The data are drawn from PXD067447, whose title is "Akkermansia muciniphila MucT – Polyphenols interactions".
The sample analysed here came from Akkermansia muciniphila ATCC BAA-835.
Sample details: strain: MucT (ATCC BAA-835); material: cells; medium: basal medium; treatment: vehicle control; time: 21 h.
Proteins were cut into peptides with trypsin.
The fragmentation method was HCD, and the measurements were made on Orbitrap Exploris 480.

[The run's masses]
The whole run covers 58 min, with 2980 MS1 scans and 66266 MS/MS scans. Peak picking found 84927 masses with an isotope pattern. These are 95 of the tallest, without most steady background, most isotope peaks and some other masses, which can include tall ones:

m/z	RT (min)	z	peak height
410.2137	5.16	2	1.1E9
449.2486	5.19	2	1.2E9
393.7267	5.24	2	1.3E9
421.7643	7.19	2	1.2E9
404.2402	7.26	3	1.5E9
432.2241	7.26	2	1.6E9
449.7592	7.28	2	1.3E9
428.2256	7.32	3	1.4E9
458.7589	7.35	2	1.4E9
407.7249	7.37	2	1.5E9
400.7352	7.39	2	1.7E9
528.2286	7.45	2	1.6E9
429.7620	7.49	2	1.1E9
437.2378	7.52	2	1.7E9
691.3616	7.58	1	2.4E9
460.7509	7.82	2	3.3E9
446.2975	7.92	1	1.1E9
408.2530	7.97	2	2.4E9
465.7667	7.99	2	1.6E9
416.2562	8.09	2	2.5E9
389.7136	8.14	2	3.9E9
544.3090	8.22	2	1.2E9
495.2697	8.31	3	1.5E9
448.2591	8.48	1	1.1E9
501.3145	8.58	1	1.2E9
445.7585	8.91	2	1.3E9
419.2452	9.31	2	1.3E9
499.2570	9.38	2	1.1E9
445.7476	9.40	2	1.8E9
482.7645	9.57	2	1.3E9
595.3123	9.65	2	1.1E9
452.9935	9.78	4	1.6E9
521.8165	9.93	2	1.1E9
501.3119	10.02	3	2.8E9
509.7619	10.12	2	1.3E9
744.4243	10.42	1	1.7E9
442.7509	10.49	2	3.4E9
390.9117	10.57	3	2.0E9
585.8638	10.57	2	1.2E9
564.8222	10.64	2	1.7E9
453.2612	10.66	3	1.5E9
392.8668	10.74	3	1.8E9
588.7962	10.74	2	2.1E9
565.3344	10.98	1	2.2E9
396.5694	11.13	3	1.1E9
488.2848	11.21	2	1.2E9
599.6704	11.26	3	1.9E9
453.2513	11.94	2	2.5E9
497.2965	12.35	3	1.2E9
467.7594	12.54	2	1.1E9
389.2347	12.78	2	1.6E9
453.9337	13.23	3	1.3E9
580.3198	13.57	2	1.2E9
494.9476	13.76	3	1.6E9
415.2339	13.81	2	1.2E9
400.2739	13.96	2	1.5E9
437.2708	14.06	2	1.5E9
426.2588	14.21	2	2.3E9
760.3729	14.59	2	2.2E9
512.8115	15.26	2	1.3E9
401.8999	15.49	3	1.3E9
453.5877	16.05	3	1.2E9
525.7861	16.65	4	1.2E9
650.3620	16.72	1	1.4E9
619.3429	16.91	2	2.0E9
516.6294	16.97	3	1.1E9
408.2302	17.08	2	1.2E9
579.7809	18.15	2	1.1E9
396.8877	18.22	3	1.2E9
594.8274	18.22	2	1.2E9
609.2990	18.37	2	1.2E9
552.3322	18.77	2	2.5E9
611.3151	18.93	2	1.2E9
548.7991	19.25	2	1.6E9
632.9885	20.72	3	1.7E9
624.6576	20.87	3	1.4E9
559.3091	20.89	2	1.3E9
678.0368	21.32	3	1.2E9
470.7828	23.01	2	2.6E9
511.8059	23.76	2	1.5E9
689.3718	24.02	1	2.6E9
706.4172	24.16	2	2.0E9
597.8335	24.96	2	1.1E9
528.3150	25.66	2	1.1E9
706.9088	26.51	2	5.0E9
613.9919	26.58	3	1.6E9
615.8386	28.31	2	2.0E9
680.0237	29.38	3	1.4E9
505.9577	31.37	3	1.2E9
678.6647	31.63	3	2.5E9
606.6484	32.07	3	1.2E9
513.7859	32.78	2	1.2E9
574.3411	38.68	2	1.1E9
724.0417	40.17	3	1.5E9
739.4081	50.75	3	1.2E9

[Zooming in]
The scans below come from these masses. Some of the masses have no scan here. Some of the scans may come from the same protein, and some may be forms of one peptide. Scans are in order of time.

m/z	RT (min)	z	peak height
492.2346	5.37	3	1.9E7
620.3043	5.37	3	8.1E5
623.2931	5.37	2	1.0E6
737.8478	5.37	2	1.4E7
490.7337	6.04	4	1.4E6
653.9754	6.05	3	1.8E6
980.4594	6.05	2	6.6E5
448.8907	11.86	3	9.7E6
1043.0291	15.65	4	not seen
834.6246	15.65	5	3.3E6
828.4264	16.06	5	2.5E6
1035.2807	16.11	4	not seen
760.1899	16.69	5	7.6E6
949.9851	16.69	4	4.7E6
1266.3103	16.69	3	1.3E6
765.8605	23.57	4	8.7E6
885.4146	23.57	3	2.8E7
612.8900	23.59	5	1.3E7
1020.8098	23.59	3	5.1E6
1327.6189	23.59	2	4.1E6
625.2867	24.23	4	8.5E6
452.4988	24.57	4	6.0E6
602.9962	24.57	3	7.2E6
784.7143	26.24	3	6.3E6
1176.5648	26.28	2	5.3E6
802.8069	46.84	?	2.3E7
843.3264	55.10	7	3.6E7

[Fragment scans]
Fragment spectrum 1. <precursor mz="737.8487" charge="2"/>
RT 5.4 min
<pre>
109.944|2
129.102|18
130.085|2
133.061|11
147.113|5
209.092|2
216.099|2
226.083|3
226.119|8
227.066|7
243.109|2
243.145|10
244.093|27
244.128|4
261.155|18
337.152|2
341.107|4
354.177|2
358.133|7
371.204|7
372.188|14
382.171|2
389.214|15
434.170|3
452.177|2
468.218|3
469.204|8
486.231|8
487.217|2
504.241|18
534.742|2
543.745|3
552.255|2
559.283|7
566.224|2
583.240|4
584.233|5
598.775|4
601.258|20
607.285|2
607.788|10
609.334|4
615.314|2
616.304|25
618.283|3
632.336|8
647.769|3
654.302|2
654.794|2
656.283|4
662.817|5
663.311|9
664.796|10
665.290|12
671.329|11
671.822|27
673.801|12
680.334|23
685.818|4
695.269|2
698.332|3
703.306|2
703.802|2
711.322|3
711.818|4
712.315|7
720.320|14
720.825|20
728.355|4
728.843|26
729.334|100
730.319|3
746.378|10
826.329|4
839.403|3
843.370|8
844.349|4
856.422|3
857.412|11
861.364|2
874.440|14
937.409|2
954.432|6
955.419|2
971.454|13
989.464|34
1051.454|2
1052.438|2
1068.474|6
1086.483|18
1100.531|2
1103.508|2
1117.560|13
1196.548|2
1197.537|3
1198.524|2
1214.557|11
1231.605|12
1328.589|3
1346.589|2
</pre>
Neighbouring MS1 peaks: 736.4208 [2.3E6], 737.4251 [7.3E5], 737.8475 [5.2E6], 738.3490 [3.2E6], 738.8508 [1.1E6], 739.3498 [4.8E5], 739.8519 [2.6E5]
Ranking:
1) DQNKDQNKDQNK 0.99
Source protein: von Willebrand factor type A (Amuc_1777, B2UMN9)
Fragment assignments:
ion	m/z
y1-H2O	129.102
y1-NH3	130.085
y1	147.113
a2	216.099
b2-H2O	226.083
b2-NH3	227.066
int(QN)	243.109
y2-H2O	243.145
b2	244.093
y2-NH3	244.128
y2	261.155
b3-NH3	341.107
b3	358.133
y3-H2O	371.204
y3-NH3	372.188
y3	389.214
b4-H2O	468.218
b4-NH3	469.204
b4	486.231
y4-NH3	487.217
y4	504.241
b9-H2O++	534.742
b9++	543.745
y9++	559.283
b5-NH3	584.233
b5	601.258
y10-NH3++	607.788
y5-NH3	615.314
y10++	616.304
y5	632.336
b11-NH3++	656.283
b11++	664.796
y11-H2O++	671.329
y11-NH3++	671.822
y11++	680.334
precursor-H2O++	728.843
precursor-NH3++	729.334
y6	746.378
b7-NH3	826.329
y7-H2O	856.422
y7-NH3	857.412
y7	874.440
b8-NH3	954.432
b8	971.454
y8	989.464
b9-H2O	1068.474
b9	1086.483
y9-NH3	1100.531
y9	1117.560
y10	1231.605
b11	1328.589

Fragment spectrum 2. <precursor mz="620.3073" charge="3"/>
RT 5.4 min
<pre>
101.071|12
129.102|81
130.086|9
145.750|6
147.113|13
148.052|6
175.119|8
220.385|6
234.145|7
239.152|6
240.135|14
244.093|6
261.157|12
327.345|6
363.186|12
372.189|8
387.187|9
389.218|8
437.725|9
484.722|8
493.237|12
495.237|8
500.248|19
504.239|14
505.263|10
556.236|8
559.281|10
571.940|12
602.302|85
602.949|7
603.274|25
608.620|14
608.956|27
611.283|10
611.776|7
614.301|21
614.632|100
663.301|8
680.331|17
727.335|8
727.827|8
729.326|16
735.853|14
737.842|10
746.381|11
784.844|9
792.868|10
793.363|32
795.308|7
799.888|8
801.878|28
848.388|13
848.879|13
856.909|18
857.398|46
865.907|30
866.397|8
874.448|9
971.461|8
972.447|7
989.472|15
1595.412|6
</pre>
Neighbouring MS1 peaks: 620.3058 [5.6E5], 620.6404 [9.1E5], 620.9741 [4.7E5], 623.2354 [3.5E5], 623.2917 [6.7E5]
Against scan 1, this peptide measures about 384.22 Da heavier. Shared peaks include that scan's y2, y3, y4, y6, y7, y8, y9++ and y11++. Moved by the same mass, divided by the ion's charge: that scan's b9++ to 735.853 (b12++ here), b11++ to 856.909 (b14++ here).
Ranking:
1) KQQDQNKDQNKDQNK 0.99
Source protein: von Willebrand factor type A (Amuc_1777, B2UMN9)
Fragment assignments:
ion	m/z
imm Q	101.071
y1-H2O	129.102
y1-NH3	130.086
y1	147.113
b2-H2O	239.152
b2-NH3	240.135
int(QD)	244.093
y2	261.157
y3-NH3	372.189
y3	389.218
y7++	437.725
b8-NH3++	484.722
b8++	493.237
y8++	495.237
b4	500.248
y4	504.239
y9++	559.281
b5-NH3	611.283
b10++	614.301
precursor-NH3+++	614.632
y11++	680.331
b12-NH3++	727.335
y12-NH3++	729.326
b12++	735.853
y12++	737.842
y6	746.381
y13-H2O++	792.868
y13-NH3++	793.363
b13++	799.888
y13++	801.878
b14-NH3++	848.388
b14++	856.909
y7-NH3	857.398
y14++	865.907
y7	874.448
y8-H2O	971.461
y8-NH3	972.447
y8	989.472

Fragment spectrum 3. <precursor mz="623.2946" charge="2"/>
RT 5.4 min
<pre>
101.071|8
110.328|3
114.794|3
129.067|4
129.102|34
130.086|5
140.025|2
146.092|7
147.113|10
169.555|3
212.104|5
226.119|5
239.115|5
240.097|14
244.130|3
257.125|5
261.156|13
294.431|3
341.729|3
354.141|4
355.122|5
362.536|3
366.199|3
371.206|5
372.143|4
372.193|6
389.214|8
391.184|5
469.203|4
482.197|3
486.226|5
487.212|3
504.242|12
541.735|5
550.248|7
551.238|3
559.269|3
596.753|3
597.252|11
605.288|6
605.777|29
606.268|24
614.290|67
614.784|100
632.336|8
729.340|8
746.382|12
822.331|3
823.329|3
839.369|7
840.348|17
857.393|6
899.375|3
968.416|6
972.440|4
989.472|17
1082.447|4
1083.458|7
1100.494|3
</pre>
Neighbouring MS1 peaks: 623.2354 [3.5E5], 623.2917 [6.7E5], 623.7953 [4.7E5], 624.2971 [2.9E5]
Relative to scan 2, this peptide measures about 613.33 Da lighter. Shared peaks include scan 2's y1, y2, y3, y4, y6 and y8. Moved by the same mass, divided by the ion's charge: that scan's b14++ to 550.248 (b9++ here).
Ranking:
1) QQDQNKDQNK 0.99
Source protein: von Willebrand factor type A (Amuc_1777, B2UMN9)
Fragment assignments:
ion	m/z
a1	101.071
y1-H2O	129.102
y1-NH3	130.086
y1	147.113
b2-H2O	239.115
b2-NH3	240.097
y2-NH3	244.130
b2	257.125
y2	261.156
b3-H2O	354.141
b3-NH3	355.122
y3-H2O	371.206
y3-NH3	372.193
y3	389.214
b4-H2O	482.197
y4-H2O	486.226
y4-NH3	487.212
y4	504.242
b9-NH3++	541.735
b9++	550.248
y9++	559.269
precursor-H2O++	614.290
precursor-NH3++	614.784
y5	632.336
y6	746.382
b7-H2O	839.369
b7-NH3	840.348
b8-NH3	968.416
y8-NH3	972.440
y8	989.472
b9-NH3	1082.447
y9-NH3	1100.494

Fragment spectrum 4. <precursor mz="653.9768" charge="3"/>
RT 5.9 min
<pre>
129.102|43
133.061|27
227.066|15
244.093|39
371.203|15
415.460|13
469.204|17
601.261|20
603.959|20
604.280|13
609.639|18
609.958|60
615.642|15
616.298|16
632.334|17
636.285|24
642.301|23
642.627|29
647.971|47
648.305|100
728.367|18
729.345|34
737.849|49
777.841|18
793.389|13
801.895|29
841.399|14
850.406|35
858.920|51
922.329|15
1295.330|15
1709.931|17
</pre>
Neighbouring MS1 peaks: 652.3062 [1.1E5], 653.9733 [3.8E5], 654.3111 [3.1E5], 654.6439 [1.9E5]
Compared with scan 1, this peptide measures about 485.23 Da heavier. The peaks in common include that scan's b2, b5, y5 and y10++. Moved by the same mass, divided by the ion's charge: scan 1's y9++ to 801.895 (y13++ here).
Ranking:
1) DQNKDQNKDQNKDQNK 0.90
Source protein: von Willebrand factor type A (Amuc_1777, B2UMN9)
Fragment assignments:
ion	m/z
y1-H2O	129.102
b2-NH3	227.066
b2	244.093
y3-H2O	371.203
b4-NH3	469.204
b5	601.261
y10++	616.298
y5	632.334
precursor-H2O+++	647.971
precursor-NH3+++	648.305
y6-H2O	728.367
y6-NH3	729.345
y12++	737.849
b13-NH3++	777.841
y13-NH3++	793.389
y13++	801.895
y14-NH3++	850.406
y14++	858.920

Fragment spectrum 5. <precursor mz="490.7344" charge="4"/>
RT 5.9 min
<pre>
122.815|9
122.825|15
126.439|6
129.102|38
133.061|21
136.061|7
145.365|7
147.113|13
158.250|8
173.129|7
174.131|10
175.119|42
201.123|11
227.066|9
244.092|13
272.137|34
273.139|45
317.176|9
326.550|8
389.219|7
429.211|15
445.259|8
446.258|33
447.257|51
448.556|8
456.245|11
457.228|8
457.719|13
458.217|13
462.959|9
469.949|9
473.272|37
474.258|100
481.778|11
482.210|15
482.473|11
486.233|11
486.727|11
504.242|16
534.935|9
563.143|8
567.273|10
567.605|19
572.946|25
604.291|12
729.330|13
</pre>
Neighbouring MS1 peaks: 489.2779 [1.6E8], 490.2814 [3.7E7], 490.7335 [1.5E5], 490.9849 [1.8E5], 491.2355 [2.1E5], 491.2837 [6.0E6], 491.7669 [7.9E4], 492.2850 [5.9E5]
Relative to scan 1, the neutral mass is about 485.23 Da heavier. The peaks in common include that scan's b2, b4, y1, y3 and y4.
Ranking:
1) DQNKDQNKDQNKDQNK 0.90
Source protein: von Willebrand factor type A (Amuc_1777, B2UMN9)
Fragment assignments:
ion	m/z
y1-H2O	129.102
y1	147.113
b2-NH3	227.066
b2	244.092
y3	389.219
y7-NH3++	429.211
b4	486.233
y8-NH3++	486.727
y4	504.242
y13+++	534.935
y14+++	572.946
b6	729.330

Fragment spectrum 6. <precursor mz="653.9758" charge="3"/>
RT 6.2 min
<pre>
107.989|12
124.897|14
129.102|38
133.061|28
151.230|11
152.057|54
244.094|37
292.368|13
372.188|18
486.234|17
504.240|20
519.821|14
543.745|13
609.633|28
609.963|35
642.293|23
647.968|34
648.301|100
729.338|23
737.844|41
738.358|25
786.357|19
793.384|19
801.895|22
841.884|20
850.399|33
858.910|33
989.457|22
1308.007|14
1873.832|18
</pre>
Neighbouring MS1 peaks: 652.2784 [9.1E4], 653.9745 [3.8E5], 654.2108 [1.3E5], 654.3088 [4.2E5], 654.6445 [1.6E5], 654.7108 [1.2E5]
The same neutral mass as scan 5, in a different charge state and at about the same time. Shared peaks include scan 5's b2, b4 and y4.
Ranking:
1) DQNKDQNKDQNKDQNK 0.99
Source protein: von Willebrand factor type A (Amuc_1777, B2UMN9)
Fragment assignments:
ion	m/z
y1-H2O	129.102
b2	244.094
y3-NH3	372.188
b4	486.234
y4	504.240
b9++	543.745
precursor-H2O+++	647.968
precursor-NH3+++	648.301
y6-NH3	729.338
y12++	737.844
b13++	786.357
y13-NH3++	793.384
y13++	801.895
b14-NH3++	841.884
b14++	850.399
y14++	858.910
y8	989.457

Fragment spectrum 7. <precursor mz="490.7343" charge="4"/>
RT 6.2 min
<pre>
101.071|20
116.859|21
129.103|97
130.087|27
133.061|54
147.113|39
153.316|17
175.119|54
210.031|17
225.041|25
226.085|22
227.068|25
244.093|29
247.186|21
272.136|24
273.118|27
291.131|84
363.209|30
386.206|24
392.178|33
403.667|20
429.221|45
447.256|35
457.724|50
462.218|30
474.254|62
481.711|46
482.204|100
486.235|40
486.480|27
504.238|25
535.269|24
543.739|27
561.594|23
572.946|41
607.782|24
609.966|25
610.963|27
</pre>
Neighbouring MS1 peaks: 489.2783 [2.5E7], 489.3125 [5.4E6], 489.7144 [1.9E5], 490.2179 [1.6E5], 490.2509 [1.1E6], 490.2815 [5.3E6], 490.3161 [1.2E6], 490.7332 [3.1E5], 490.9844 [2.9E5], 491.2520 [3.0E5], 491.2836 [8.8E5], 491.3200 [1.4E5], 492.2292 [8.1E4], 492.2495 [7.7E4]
The same precursor as scan 5 and at about the same time. The peaks in common include scan 5's b2, b4, y1, y4 and y14+++.
Ranking:
1) DQNKDQNKDQNKDQNK 0.90
Source protein: von Willebrand factor type A (Amuc_1777, B2UMN9)
Fragment assignments:
ion	m/z
imm Q	101.071
y1-H2O	129.103
y1-NH3	130.087
y1	147.113
b2-H2O	226.085
b2-NH3	227.068
b2	244.093
b4	486.235
precursor-NH3++++	486.480
y4	504.238
b9++	543.739
y14+++	572.946
b10++	607.782

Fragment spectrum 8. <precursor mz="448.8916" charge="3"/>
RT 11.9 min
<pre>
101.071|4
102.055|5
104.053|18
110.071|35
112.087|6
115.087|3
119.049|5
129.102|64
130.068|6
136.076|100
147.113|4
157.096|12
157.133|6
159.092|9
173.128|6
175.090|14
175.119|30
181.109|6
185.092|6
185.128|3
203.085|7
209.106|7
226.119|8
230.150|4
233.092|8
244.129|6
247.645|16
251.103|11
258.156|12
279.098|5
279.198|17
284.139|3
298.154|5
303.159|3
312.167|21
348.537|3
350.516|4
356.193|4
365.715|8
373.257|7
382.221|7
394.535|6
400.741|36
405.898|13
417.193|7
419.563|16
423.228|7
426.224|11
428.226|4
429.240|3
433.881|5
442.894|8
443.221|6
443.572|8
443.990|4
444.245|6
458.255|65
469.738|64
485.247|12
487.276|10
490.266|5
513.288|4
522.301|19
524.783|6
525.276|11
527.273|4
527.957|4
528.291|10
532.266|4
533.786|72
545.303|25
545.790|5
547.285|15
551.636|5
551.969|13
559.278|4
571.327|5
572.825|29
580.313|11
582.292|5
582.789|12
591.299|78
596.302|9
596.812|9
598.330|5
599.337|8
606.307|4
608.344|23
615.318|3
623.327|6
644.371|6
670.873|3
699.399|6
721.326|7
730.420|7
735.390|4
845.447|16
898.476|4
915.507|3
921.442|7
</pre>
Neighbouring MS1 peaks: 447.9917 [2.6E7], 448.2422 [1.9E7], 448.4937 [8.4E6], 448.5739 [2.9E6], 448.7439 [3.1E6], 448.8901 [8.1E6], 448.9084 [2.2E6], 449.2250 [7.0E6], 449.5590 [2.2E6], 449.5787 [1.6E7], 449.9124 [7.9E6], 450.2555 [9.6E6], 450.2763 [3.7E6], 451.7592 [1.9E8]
Ranking:
1) YDKSLDEYRR 0.99
Source protein: von Willebrand factor type A (Amuc_1777, B2UMN9)
Fragment assignments:
ion	m/z
imm E	102.055
imm R-NH3	112.087
imm Y	136.076
y1	175.119
y3++	247.645
a2	251.103
b2	279.098
y4-H2O++	303.159
y4++	312.167
y8+++	356.193
y9+++	394.535
y6++	426.224
int(DKSL)	444.245
y7++	469.738
y8-H2O++	524.783
y8-NH3++	525.276
y8++	533.786
y9-H2O++	582.292
y9-NH3++	582.789
y9++	591.299
y4	623.327
y5-NH3	721.326
y7-NH3	921.442

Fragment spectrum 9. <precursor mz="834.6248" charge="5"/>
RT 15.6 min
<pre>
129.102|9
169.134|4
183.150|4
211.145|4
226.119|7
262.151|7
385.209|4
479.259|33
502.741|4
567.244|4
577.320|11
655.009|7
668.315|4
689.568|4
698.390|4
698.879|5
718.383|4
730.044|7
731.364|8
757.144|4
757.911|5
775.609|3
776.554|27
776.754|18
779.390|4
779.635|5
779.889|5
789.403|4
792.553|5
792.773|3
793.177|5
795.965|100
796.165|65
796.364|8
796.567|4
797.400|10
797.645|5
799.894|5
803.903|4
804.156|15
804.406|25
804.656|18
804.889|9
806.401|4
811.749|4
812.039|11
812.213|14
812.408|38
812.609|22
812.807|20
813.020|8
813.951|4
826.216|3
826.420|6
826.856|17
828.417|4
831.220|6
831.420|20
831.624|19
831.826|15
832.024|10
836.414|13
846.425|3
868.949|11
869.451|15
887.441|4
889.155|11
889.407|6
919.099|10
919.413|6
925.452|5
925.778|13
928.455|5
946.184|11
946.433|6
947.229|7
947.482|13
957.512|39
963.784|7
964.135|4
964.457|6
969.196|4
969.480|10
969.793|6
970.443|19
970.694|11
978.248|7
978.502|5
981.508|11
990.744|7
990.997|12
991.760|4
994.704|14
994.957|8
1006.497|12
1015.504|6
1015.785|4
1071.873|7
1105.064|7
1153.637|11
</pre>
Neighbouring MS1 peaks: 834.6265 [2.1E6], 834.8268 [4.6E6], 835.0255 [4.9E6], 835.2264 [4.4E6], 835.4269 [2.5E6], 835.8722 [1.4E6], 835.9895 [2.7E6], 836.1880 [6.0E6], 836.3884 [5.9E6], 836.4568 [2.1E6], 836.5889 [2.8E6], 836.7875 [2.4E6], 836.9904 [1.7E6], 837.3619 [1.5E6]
Ranking:
1) LPSSPEKDRLPETSGMEKPQPQPEDNKPVPAAAQKESR 0.60
Source protein: von Willebrand factor type A (Amuc_1777, B2UMN9), if the peptide is right
Fragment assignments:
ion	m/z
a2	183.150
b2	211.145
y2	262.151
b4	385.209
y9++	479.259
y11++	577.320
y13++	698.390
y6	718.383
b15-NH3++	789.403
b22+++	811.749
precursor-NH3^5	831.220
precursor-NH3^5 M+1	831.420
precursor-NH3^5 M+2	831.624
precursor-NH3^5 M+3	831.826
b8-H2O	836.414
y16++	868.949
y16++ M+1	869.451
b25+++	925.452
y9	957.512
y18++	981.508
y11	1153.637

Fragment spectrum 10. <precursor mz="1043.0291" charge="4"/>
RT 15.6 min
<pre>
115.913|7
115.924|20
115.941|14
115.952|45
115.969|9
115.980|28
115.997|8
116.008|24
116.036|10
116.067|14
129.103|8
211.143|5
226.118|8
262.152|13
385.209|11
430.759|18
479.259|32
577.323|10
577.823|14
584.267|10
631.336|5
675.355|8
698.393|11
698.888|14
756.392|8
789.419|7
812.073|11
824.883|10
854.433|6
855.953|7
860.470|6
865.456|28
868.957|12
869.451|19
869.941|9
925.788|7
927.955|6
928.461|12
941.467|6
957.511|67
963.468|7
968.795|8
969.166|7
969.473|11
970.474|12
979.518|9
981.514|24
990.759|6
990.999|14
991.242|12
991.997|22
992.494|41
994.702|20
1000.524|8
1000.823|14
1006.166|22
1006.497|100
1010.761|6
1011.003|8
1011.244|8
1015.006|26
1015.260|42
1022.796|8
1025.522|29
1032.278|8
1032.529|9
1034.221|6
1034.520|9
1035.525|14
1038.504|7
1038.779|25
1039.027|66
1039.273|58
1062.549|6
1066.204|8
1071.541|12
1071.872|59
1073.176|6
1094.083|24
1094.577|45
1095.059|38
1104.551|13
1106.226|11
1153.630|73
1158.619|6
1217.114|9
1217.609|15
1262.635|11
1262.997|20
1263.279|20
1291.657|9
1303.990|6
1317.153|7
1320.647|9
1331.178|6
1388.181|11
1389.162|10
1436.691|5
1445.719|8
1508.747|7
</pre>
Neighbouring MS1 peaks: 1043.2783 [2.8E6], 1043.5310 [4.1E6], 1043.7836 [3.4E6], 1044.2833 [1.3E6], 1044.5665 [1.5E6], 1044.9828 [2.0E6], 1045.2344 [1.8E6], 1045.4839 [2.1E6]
Ranking:
1) LPSSPEKDRLPETSGMEKPQPQPEDNKPVPAAAQKESR 0.90
Source protein: von Willebrand factor type A (Amuc_1777, B2UMN9)
Fragment assignments:
ion	m/z
b2	211.143
y2	262.152
b4	385.209
y9++	479.259
y11++	577.323
y11++ M+1	577.823
int(PEDNK)	584.267
b12++	675.355
y13++	698.393
y13++ M+1	698.888
y7	789.419
b8	854.433
y8	860.470
y16++	868.957
y16++ M+1	869.451
b17++	927.955
b17++ M+1	928.461
y9	957.511
b26+++	963.468
y18++	981.514
b18++	991.997
b18++ M+1	992.494
b27+++	1006.166
b28+++	1038.504
precursor-NH3++++	1038.779
precursor-NH3++++ M+1	1039.027
precursor-NH3++++ M+2	1039.273
b29+++	1071.541
y20++	1094.083
y20++ M+1	1094.577
b20++	1104.551
y11	1153.630
b22++	1217.114
b34+++	1217.609
b27++	1508.747

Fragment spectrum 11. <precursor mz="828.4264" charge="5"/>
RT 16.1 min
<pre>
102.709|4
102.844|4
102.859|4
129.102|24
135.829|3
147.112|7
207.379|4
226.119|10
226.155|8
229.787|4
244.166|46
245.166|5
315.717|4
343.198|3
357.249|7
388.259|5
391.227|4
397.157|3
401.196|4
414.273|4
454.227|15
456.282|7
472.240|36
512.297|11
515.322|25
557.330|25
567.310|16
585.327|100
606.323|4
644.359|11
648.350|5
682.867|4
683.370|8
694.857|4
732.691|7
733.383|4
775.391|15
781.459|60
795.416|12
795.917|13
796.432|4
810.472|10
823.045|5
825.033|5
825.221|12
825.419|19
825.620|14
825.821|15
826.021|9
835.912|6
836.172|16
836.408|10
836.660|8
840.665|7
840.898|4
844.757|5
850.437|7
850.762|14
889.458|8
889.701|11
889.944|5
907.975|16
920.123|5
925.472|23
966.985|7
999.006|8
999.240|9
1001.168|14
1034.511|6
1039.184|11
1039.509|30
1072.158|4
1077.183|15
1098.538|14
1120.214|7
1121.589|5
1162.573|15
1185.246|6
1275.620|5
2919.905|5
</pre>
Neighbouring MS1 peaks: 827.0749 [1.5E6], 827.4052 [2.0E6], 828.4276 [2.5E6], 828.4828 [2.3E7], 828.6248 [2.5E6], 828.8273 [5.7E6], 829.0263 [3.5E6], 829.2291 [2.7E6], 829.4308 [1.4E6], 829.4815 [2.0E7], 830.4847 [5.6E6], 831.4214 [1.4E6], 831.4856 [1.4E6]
Ranking:
1) NARLPSSPEKDRLPETSGMEKPQPQPEDNKPVPAAAQK 0.60
Source protein: von Willebrand factor type A (Amuc_1777, B2UMN9), if the peptide is right
Fragment assignments:
ion	m/z
y1-H2O	129.102
y1	147.112
y8++	391.227
y10++	512.297
y6	585.327
y18+++	648.350
y13++	682.867
b20+++	732.691
b21+++	775.391
y8	781.459
y15++	795.416
y15++ M+1	795.917
precursor-NH3^5	825.033
b23+++	850.437
y17++	907.975
b25+++	925.472
b28+++	1039.184
b29+++	1077.183
b20++	1098.538
y11-NH3	1121.589
b21++	1162.573
b32+++	1185.246

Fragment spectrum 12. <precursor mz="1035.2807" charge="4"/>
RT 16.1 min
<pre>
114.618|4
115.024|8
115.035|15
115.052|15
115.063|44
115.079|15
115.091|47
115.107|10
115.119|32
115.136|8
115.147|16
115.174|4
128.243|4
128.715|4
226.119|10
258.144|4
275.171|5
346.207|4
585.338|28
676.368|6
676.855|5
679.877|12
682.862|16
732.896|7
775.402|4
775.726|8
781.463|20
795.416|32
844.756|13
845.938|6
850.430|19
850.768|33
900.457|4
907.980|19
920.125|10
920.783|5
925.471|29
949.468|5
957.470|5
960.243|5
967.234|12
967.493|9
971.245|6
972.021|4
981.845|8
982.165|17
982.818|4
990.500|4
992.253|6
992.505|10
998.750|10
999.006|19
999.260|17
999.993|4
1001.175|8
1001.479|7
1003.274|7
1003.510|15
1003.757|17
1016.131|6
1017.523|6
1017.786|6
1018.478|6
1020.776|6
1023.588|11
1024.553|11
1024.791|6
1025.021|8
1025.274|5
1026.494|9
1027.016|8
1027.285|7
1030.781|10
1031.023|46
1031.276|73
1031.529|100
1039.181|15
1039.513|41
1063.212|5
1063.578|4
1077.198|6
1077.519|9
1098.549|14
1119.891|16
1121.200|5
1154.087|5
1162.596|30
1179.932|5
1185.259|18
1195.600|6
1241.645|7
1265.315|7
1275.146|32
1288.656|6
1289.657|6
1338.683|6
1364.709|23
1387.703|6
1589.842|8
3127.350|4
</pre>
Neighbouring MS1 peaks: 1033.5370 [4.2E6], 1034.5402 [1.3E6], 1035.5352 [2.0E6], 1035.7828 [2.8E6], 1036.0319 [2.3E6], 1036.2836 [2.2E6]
Ranking:
1) NARLPSSPEKDRLPETSGMEKPQPQPEDNKPVPAAAQK 0.90
Source protein: von Willebrand factor type A (Amuc_1777, B2UMN9)
Fragment assignments:
ion	m/z
y2-NH3	258.144
y2	275.171
y3	346.207
y6	585.338
b12++	676.368
y13++	682.862
b13++	732.896
b21+++	775.402
y8	781.463
y15++	795.416
b15++	845.938
b23+++	850.430
b23+++ M+1	850.768
y17++	907.980
b25+++	925.471
y18++	972.021
y27+++	981.845
y10	1023.588
b19-H2O++	1025.021
precursor-H2O++++	1030.781
precursor-NH3++++	1031.023
precursor-NH3++++ M+1	1031.276
precursor-NH3++++ M+2	1031.529
b28+++	1039.181
b28+++ M+1	1039.513
b29+++	1077.198
b20++	1098.549
b30+++	1119.891
b21-NH3++	1154.087
b21++	1162.596
b32+++	1185.259
b11	1195.600
b23++	1275.146
b36+++	1288.656
y13	1364.709
b25++	1387.703
y15	1589.842

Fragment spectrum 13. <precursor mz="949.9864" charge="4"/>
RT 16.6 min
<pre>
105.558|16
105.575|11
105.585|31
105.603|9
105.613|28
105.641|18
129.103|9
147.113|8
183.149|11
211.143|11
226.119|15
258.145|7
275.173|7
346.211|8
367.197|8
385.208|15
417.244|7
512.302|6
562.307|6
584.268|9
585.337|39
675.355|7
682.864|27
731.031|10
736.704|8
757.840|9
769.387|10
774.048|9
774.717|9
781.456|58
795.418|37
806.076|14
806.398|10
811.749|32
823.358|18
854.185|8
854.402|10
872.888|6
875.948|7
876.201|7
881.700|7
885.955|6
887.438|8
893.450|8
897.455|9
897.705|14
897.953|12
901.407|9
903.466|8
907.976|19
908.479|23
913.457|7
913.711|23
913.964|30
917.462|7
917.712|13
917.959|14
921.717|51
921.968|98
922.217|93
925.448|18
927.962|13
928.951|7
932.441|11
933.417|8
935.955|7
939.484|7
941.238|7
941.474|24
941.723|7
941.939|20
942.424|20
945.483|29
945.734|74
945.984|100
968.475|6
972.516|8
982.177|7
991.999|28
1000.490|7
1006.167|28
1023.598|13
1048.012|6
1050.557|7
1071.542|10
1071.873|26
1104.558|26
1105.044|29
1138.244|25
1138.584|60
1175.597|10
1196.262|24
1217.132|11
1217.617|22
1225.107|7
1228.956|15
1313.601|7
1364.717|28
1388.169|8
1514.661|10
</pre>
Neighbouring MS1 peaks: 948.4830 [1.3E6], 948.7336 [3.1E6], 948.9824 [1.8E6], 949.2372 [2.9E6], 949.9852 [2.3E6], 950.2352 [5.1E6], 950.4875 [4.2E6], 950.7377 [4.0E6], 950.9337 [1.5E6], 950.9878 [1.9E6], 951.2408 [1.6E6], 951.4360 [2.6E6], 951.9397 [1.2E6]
Compared with scan 12, this peptide measures about 341.18 Da lighter. Recurring here: that scan's y3, y6, y8, y10, y13, y13++, y15++ and y17++. Shifted by that mass, divided by the ion's charge: that scan's b13++ to 562.307 (b10++ here), b15++ to 675.355 (b12++ here), b20++ to 927.962 (b17++ here), b21++ to 991.999 (b18++ here), b23++ to 1104.558 (b20++ here).
Ranking:
1) LPSSPEKDRLPETSGMEKPQPQPEDNKPVPAAAQK 0.90
Source protein: von Willebrand factor type A (Amuc_1777, B2UMN9)
Fragment assignments:
ion	m/z
y1-H2O	129.103
y1	147.113
a2	183.149
b2	211.143
y2-NH3	258.145
y2	275.173
y3	346.211
b4-H2O	367.197
b4	385.208
y4	417.244
y10++	512.302
b10++	562.307
int(PEDNK)	584.268
y6	585.337
b12++	675.355
y13++	682.864
b20+++	736.704
b14++	769.387
y8	781.456
y15++	795.418
b22+++	811.749
y33++++	897.455
y33++++ M+1	897.705
y33++++ M+2	897.953
y17++	907.976
y17++ M+1	908.479
y34++++	921.717
y34++++ M+1	921.968
y34++++ M+2	922.217
b25+++	925.448
b17++	927.962
precursor-H2O++++	945.483
precursor-NH3++++	945.734
precursor-NH3++++ M+1	945.984
b18++	991.999
b27+++	1006.167
y10	1023.598
b29+++	1071.542
b29+++ M+1	1071.873
b20++	1104.558
y31+++	1138.244
y31+++ M+1	1138.584
y33+++	1196.262
b34+++	1217.617
y13	1364.717

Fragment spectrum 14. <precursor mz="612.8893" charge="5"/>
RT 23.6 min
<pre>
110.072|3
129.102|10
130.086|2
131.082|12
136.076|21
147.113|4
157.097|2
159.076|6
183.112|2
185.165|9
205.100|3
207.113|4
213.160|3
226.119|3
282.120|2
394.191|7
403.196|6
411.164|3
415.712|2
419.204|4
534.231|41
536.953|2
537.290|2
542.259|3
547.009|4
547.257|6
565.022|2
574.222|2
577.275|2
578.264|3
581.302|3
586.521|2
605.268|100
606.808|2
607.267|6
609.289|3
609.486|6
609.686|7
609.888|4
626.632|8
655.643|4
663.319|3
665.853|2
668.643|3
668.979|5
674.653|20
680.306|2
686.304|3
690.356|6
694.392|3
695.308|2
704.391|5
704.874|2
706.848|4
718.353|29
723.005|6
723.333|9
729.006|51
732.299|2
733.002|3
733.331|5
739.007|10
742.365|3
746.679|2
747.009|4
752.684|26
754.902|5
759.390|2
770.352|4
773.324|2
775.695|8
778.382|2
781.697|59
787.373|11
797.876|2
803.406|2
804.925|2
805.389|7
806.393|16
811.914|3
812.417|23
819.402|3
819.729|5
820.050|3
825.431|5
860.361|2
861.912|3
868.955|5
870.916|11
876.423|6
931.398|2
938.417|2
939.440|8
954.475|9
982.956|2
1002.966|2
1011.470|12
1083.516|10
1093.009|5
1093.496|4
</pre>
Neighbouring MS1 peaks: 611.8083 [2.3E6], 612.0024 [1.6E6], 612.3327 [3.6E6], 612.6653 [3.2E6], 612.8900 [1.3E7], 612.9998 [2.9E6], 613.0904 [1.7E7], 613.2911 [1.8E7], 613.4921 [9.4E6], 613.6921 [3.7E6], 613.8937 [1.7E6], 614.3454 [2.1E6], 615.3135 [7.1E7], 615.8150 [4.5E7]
Ranking:
1) RFDDALSAYGSHEGAASNKEEMLRYDK 0.99
Source protein: von Willebrand factor type A (Amuc_1777, B2UMN9)
Fragment assignments:
ion	m/z
imm H	110.072
y1-H2O	129.102
y1-NH3	130.086
int(SA-CO)	131.082
imm Y	136.076
y1	147.113
int(SA)	159.076
int(GSH)	282.120
b7-H2O++	394.191
b7++	403.196
int(GSHE)	411.164
b3	419.204
b4	534.231
y8++	542.259
a5	577.275
y4	581.302
b5	605.268
precursor-H2O^5	609.289
precursor-NH3^5	609.486
precursor-NH3^5 M+1	609.686
precursor-NH3^5 M+2	609.888
y16+++	626.632
y17+++	655.643
y18+++	674.653
a6	690.356
y5	694.392
y11++	706.848
b6	718.353
y19+++	729.006
y12++	742.365
y20+++	752.684
y21+++	781.697
b7-H2O	787.373
y14-NH3++	797.876
b7	805.389
y14++	806.393
y6	825.431
y15-H2O++	861.912
y15++	870.916
b8	876.423
y16++	939.440
y7	954.475
y17++	982.956
y18-NH3++	1002.966
y18++	1011.470
y8	1083.516
y19++	1093.009

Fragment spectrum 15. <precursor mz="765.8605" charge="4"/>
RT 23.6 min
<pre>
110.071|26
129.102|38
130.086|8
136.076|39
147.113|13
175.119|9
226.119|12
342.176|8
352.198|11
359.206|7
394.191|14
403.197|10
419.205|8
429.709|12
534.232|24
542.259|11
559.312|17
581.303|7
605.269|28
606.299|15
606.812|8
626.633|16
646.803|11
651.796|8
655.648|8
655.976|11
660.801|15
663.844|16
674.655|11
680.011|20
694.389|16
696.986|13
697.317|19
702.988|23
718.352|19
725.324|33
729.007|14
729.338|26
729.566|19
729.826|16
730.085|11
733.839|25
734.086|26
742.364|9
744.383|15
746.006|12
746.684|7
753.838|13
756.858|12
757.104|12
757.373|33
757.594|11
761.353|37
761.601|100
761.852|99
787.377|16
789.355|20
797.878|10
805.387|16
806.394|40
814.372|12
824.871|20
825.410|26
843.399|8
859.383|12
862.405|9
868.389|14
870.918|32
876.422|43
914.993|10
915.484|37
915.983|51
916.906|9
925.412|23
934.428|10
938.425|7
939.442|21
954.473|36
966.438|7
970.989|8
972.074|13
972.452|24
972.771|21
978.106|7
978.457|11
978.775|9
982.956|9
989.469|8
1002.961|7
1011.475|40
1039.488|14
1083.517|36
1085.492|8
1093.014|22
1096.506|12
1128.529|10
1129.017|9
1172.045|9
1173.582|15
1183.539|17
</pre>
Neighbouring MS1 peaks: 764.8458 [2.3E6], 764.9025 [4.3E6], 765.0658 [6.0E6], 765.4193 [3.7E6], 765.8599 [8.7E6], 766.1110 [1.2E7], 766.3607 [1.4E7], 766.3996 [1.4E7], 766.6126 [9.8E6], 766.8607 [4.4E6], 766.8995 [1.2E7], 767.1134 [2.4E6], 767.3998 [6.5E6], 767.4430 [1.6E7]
Same neutral mass as scan 14, at another charge and at about the same time. Shared peaks include scan 14's y16++, y16+++, y17++, y17+++, y18++, y18+++, y19++ and y19+++.
Ranking:
1) RFDDALSAYGSHEGAASNKEEMLRYDK 0.99
Source protein: von Willebrand factor type A (Amuc_1777, B2UMN9)
Fragment assignments:
ion	m/z
imm H	110.071
y1-H2O	129.102
y1-NH3	130.086
imm Y	136.076
y1	147.113
b7-H2O++	394.191
b7++	403.197
b3	419.205
b8-H2O++	429.709
b4	534.232
y8++	542.259
y4	581.303
b5	605.269
y16+++	626.633
b12-H2O++	651.796
y17+++	655.648
b12++	660.801
y18+++	674.655
y5	694.389
b20+++	702.988
b6	718.352
b13++	725.324
y19+++	729.007
y19+++ M+1	729.338
y12++	742.364
b21+++	746.006
b14++	753.838
precursor-H2O++++	761.353
precursor-NH3++++	761.601
precursor-NH3++++ M+1	761.852
b7-H2O	787.377
b15++	789.355
y14-NH3++	797.878
b7	805.387
y14++	806.394
b16++	824.871
y15-NH3++	862.405
b17++	868.389
y15++	870.918
b8	876.422
b18-NH3++	916.906
b18++	925.412
y16++	939.442
y7	954.473
y17++	982.956
b19++	989.469
y18-NH3++	1002.961
y18++	1011.475
b9	1039.488
y8	1083.517
y19++	1093.014
b10	1096.506
y20++	1128.529
y21++	1172.045
b11	1183.539

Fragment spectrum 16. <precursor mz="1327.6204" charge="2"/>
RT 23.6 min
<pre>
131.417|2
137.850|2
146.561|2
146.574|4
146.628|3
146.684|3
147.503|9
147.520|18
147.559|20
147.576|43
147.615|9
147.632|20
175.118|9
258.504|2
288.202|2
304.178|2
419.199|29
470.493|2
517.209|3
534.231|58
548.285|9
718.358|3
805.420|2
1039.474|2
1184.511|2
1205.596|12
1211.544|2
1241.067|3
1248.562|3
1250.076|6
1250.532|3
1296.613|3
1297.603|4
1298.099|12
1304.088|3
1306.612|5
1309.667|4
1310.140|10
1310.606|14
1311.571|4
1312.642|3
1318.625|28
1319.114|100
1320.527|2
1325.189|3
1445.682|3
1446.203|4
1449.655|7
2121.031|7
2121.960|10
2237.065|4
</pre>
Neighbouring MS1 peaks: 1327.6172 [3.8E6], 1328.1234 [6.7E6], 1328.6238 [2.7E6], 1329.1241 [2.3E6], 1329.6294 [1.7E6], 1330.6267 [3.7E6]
Against scan 14, the neutral mass is about 406.18 Da lighter. Recurring here: scan 14's b3, b4 and b6. Moved by the same mass: scan 14's y4 to 175.118 (y1 here), y5 to 288.202 (y2 here), y7 to 548.285 (y4 here).
Ranking:
1) RFDDALSAYGSHEGAASNKEEMLR 0.90
Source protein: von Willebrand factor type A (Amuc_1777, B2UMN9)
Fragment assignments:
ion	m/z
y1	175.118
y2	288.202
b2	304.178
b3	419.199
b4-NH3	517.209
b4	534.231
y4	548.285
b6	718.358
y6	805.420
b9	1039.474
y11	1205.596
y23-NH3++	1241.067
precursor-H2O++	1318.625
precursor-NH3++	1319.114
b13	1449.655
y20	2121.031

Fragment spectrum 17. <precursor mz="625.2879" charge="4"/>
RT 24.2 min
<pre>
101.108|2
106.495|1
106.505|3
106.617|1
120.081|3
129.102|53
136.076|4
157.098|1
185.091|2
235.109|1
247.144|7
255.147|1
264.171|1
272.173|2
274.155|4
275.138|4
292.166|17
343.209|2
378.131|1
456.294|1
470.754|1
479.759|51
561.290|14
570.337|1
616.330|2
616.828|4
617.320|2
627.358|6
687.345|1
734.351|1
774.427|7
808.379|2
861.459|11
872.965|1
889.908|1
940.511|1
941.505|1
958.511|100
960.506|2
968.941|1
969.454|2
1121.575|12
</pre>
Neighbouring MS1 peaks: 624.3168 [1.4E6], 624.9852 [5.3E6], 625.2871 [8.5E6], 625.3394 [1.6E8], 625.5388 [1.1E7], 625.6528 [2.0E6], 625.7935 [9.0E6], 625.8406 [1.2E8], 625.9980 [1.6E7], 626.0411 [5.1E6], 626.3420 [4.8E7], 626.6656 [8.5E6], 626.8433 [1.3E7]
Ranking:
1) FDDALSAYGSHEGAASNKEEMLR 0.55
2) FDDALSAYGSHEGAAANKEEM[Oxidation]LR 0.05
Another sequence also explains some of the peaks.
Source protein: von Willebrand factor type A (Amuc_1777, B2UMN9), if the peptide is right
Fragment assignments for the leading candidate:
ion	m/z
imm K	101.108
imm F	120.081
imm Y	136.076
a2	235.109
b3	378.131
y15++	808.379
y16++	889.908
y18++	968.941
Probably co-isolated: KYPSFGNLAPR/2 at m/z 625.34, with y2 272.173, b2 292.166, y3 343.209, y4 456.294, y5 570.337, y6 627.358, y7 774.427, y8 861.459, y9 958.511, y10 1121.575

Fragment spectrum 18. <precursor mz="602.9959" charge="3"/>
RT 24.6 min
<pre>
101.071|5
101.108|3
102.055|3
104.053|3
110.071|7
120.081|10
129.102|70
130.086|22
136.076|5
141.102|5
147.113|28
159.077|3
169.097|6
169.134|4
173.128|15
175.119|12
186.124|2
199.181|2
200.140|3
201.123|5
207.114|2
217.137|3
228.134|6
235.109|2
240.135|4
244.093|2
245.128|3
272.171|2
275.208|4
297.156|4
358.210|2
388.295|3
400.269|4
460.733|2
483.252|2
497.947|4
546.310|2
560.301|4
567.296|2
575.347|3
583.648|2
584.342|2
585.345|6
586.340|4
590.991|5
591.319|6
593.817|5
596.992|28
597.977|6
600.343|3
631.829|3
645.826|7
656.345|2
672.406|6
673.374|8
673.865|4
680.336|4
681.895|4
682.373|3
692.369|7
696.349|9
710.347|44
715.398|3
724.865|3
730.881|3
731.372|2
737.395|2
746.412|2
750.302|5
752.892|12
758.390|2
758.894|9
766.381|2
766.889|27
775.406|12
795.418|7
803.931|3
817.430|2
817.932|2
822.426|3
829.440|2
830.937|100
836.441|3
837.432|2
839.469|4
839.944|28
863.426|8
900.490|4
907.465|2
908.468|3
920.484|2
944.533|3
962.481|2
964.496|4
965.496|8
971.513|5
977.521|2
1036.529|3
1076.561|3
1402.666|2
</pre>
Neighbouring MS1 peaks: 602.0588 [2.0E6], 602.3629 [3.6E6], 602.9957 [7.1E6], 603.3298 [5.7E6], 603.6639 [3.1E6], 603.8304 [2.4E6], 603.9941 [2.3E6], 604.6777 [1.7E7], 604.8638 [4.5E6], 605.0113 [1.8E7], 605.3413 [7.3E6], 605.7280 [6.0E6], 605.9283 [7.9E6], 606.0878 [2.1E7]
Ranking:
1) SLDEYRRQLEELKK 0.99
Source protein: von Willebrand factor type A (Amuc_1777, B2UMN9)
Fragment assignments:
ion	m/z
imm Q	101.071
imm K	101.108
imm E	102.055
y1-H2O	129.102
y1-NH3	130.086
imm Y	136.076
y1	147.113
a2	173.128
b2	201.123
y2	275.208
y3	388.295
b7++	460.733
y11+++	497.947
precursor-H2O+++	596.992
b10++	645.826
y10++	681.895
b11++	710.347
y11++	746.412
b12++	766.889
y12-NH3++	795.418
y12++	803.931
b13-NH3++	822.426
b13++	830.937
b11-NH3	1402.666

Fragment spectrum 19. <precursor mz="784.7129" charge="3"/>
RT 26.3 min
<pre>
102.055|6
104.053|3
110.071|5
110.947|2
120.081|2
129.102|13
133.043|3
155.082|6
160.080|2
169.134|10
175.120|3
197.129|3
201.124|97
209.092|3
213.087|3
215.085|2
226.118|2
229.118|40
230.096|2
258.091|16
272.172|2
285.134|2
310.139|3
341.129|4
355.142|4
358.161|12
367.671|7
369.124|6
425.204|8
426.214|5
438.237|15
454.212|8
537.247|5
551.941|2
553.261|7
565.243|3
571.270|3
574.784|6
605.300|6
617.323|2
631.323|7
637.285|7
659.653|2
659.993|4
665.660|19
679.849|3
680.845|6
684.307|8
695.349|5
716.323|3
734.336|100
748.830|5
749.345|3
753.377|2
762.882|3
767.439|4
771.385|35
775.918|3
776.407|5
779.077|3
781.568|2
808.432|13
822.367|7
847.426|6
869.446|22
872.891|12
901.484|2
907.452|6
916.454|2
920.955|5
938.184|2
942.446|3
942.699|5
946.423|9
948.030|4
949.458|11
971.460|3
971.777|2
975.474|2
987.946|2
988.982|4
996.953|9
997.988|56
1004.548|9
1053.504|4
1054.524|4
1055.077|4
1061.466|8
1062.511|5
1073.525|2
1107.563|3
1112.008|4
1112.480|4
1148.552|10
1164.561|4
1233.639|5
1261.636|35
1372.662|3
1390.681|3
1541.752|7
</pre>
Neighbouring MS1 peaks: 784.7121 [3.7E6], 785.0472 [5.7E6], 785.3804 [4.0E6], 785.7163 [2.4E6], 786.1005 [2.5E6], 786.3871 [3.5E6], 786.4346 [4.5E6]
Ranking:
1) DIEPGCPVPQRSPEIPPDKDY 0.99
Source protein: von Willebrand factor type A (Amuc_1777, B2UMN9)
Fragment assignments:
ion	m/z
imm E	102.055
int(PG)	155.082
int(PV-CO)	169.134
int(PV)	197.129
a2	201.124
int(PD)	213.087
int(PQ)	226.118
b2	229.118
int(PGC)	258.091
y5-H2O++	310.139
int(PGCP)	355.142
b3	358.161
y6++	367.671
y3	425.204
int(PPDK)	438.237
int(PGCPV)	454.212
int(PPDKD)	553.261
y5	637.285
y18+++	665.660
int(PQRSPE)	695.349
y6-H2O	716.323
y6	734.336
y13++	771.385
y7	847.426
y15++	869.446
y16++	920.955
y17++	949.458
y18-H2O++	988.982
y18++	997.988
y19-H2O++	1053.504
y19++	1062.511
y9	1073.525
y13	1541.752

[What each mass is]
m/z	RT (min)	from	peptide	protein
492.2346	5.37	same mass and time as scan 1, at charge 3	DQNKDQNKDQNK	von Willebrand factor type A (B2UMN9)
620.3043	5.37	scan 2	KQQDQNKDQNKDQNK	von Willebrand factor type A (B2UMN9)
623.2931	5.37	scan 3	QQDQNKDQNK	von Willebrand factor type A (B2UMN9)
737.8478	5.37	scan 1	DQNKDQNKDQNK	von Willebrand factor type A (B2UMN9)
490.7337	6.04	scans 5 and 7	DQNKDQNKDQNKDQNK	von Willebrand factor type A (B2UMN9)
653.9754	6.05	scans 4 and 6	DQNKDQNKDQNKDQNK	von Willebrand factor type A (B2UMN9)
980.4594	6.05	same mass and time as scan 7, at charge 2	DQNKDQNKDQNKDQNK	von Willebrand factor type A (B2UMN9)
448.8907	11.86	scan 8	YDKSLDEYRR	von Willebrand factor type A (B2UMN9)
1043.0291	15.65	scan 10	LPSSPEKDRLPETSGMEKPQPQPEDNKPVPAAAQKESR	von Willebrand factor type A (B2UMN9)
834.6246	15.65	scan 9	LPSSPEKDRLPETSGMEKPQPQPEDNKPVPAAAQKESR (uncertain)	von Willebrand factor type A (B2UMN9), if the peptide is right
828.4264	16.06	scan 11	NARLPSSPEKDRLPETSGMEKPQPQPEDNKPVPAAAQK (uncertain)	von Willebrand factor type A (B2UMN9), if the peptide is right
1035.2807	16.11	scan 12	NARLPSSPEKDRLPETSGMEKPQPQPEDNKPVPAAAQK	von Willebrand factor type A (B2UMN9)
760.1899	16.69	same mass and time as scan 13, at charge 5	LPSSPEKDRLPETSGMEKPQPQPEDNKPVPAAAQK	von Willebrand factor type A (B2UMN9)
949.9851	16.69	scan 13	LPSSPEKDRLPETSGMEKPQPQPEDNKPVPAAAQK	von Willebrand factor type A (B2UMN9)
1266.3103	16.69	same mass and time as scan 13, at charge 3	LPSSPEKDRLPETSGMEKPQPQPEDNKPVPAAAQK	von Willebrand factor type A (B2UMN9)
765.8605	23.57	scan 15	RFDDALSAYGSHEGAASNKEEMLRYDK	von Willebrand factor type A (B2UMN9)
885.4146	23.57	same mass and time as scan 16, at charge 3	RFDDALSAYGSHEGAASNKEEMLR	von Willebrand factor type A (B2UMN9)
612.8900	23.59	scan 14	RFDDALSAYGSHEGAASNKEEMLRYDK	von Willebrand factor type A (B2UMN9)
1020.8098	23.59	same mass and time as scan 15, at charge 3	RFDDALSAYGSHEGAASNKEEMLRYDK	von Willebrand factor type A (B2UMN9)
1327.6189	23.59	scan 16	RFDDALSAYGSHEGAASNKEEMLR	von Willebrand factor type A (B2UMN9)
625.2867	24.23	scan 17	FDDALSAYGSHEGAASNKEEMLR (uncertain)	von Willebrand factor type A (B2UMN9), if the peptide is right
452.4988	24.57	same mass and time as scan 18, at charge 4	SLDEYRRQLEELKK	von Willebrand factor type A (B2UMN9)
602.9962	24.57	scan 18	SLDEYRRQLEELKK	von Willebrand factor type A (B2UMN9)
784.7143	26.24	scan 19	DIEPGCPVPQRSPEIPPDKDY	von Willebrand factor type A (B2UMN9)
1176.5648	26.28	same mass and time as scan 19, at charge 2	DIEPGCPVPQRSPEIPPDKDY	von Willebrand factor type A (B2UMN9)
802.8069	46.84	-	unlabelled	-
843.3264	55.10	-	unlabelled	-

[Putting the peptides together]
- Scans 1, 2, 3, 4, 5, 6, 7, 8, 10, 12, 13, 14, 15, 16, 18 and 19: 12 peptides of von Willebrand factor type A (Amuc_1777, B2UMN9). These scans cover residues 498-538, 546-564, 677-717 and 734-754 of its 754 residues. Scans 9, 11 and 17 may belong here too.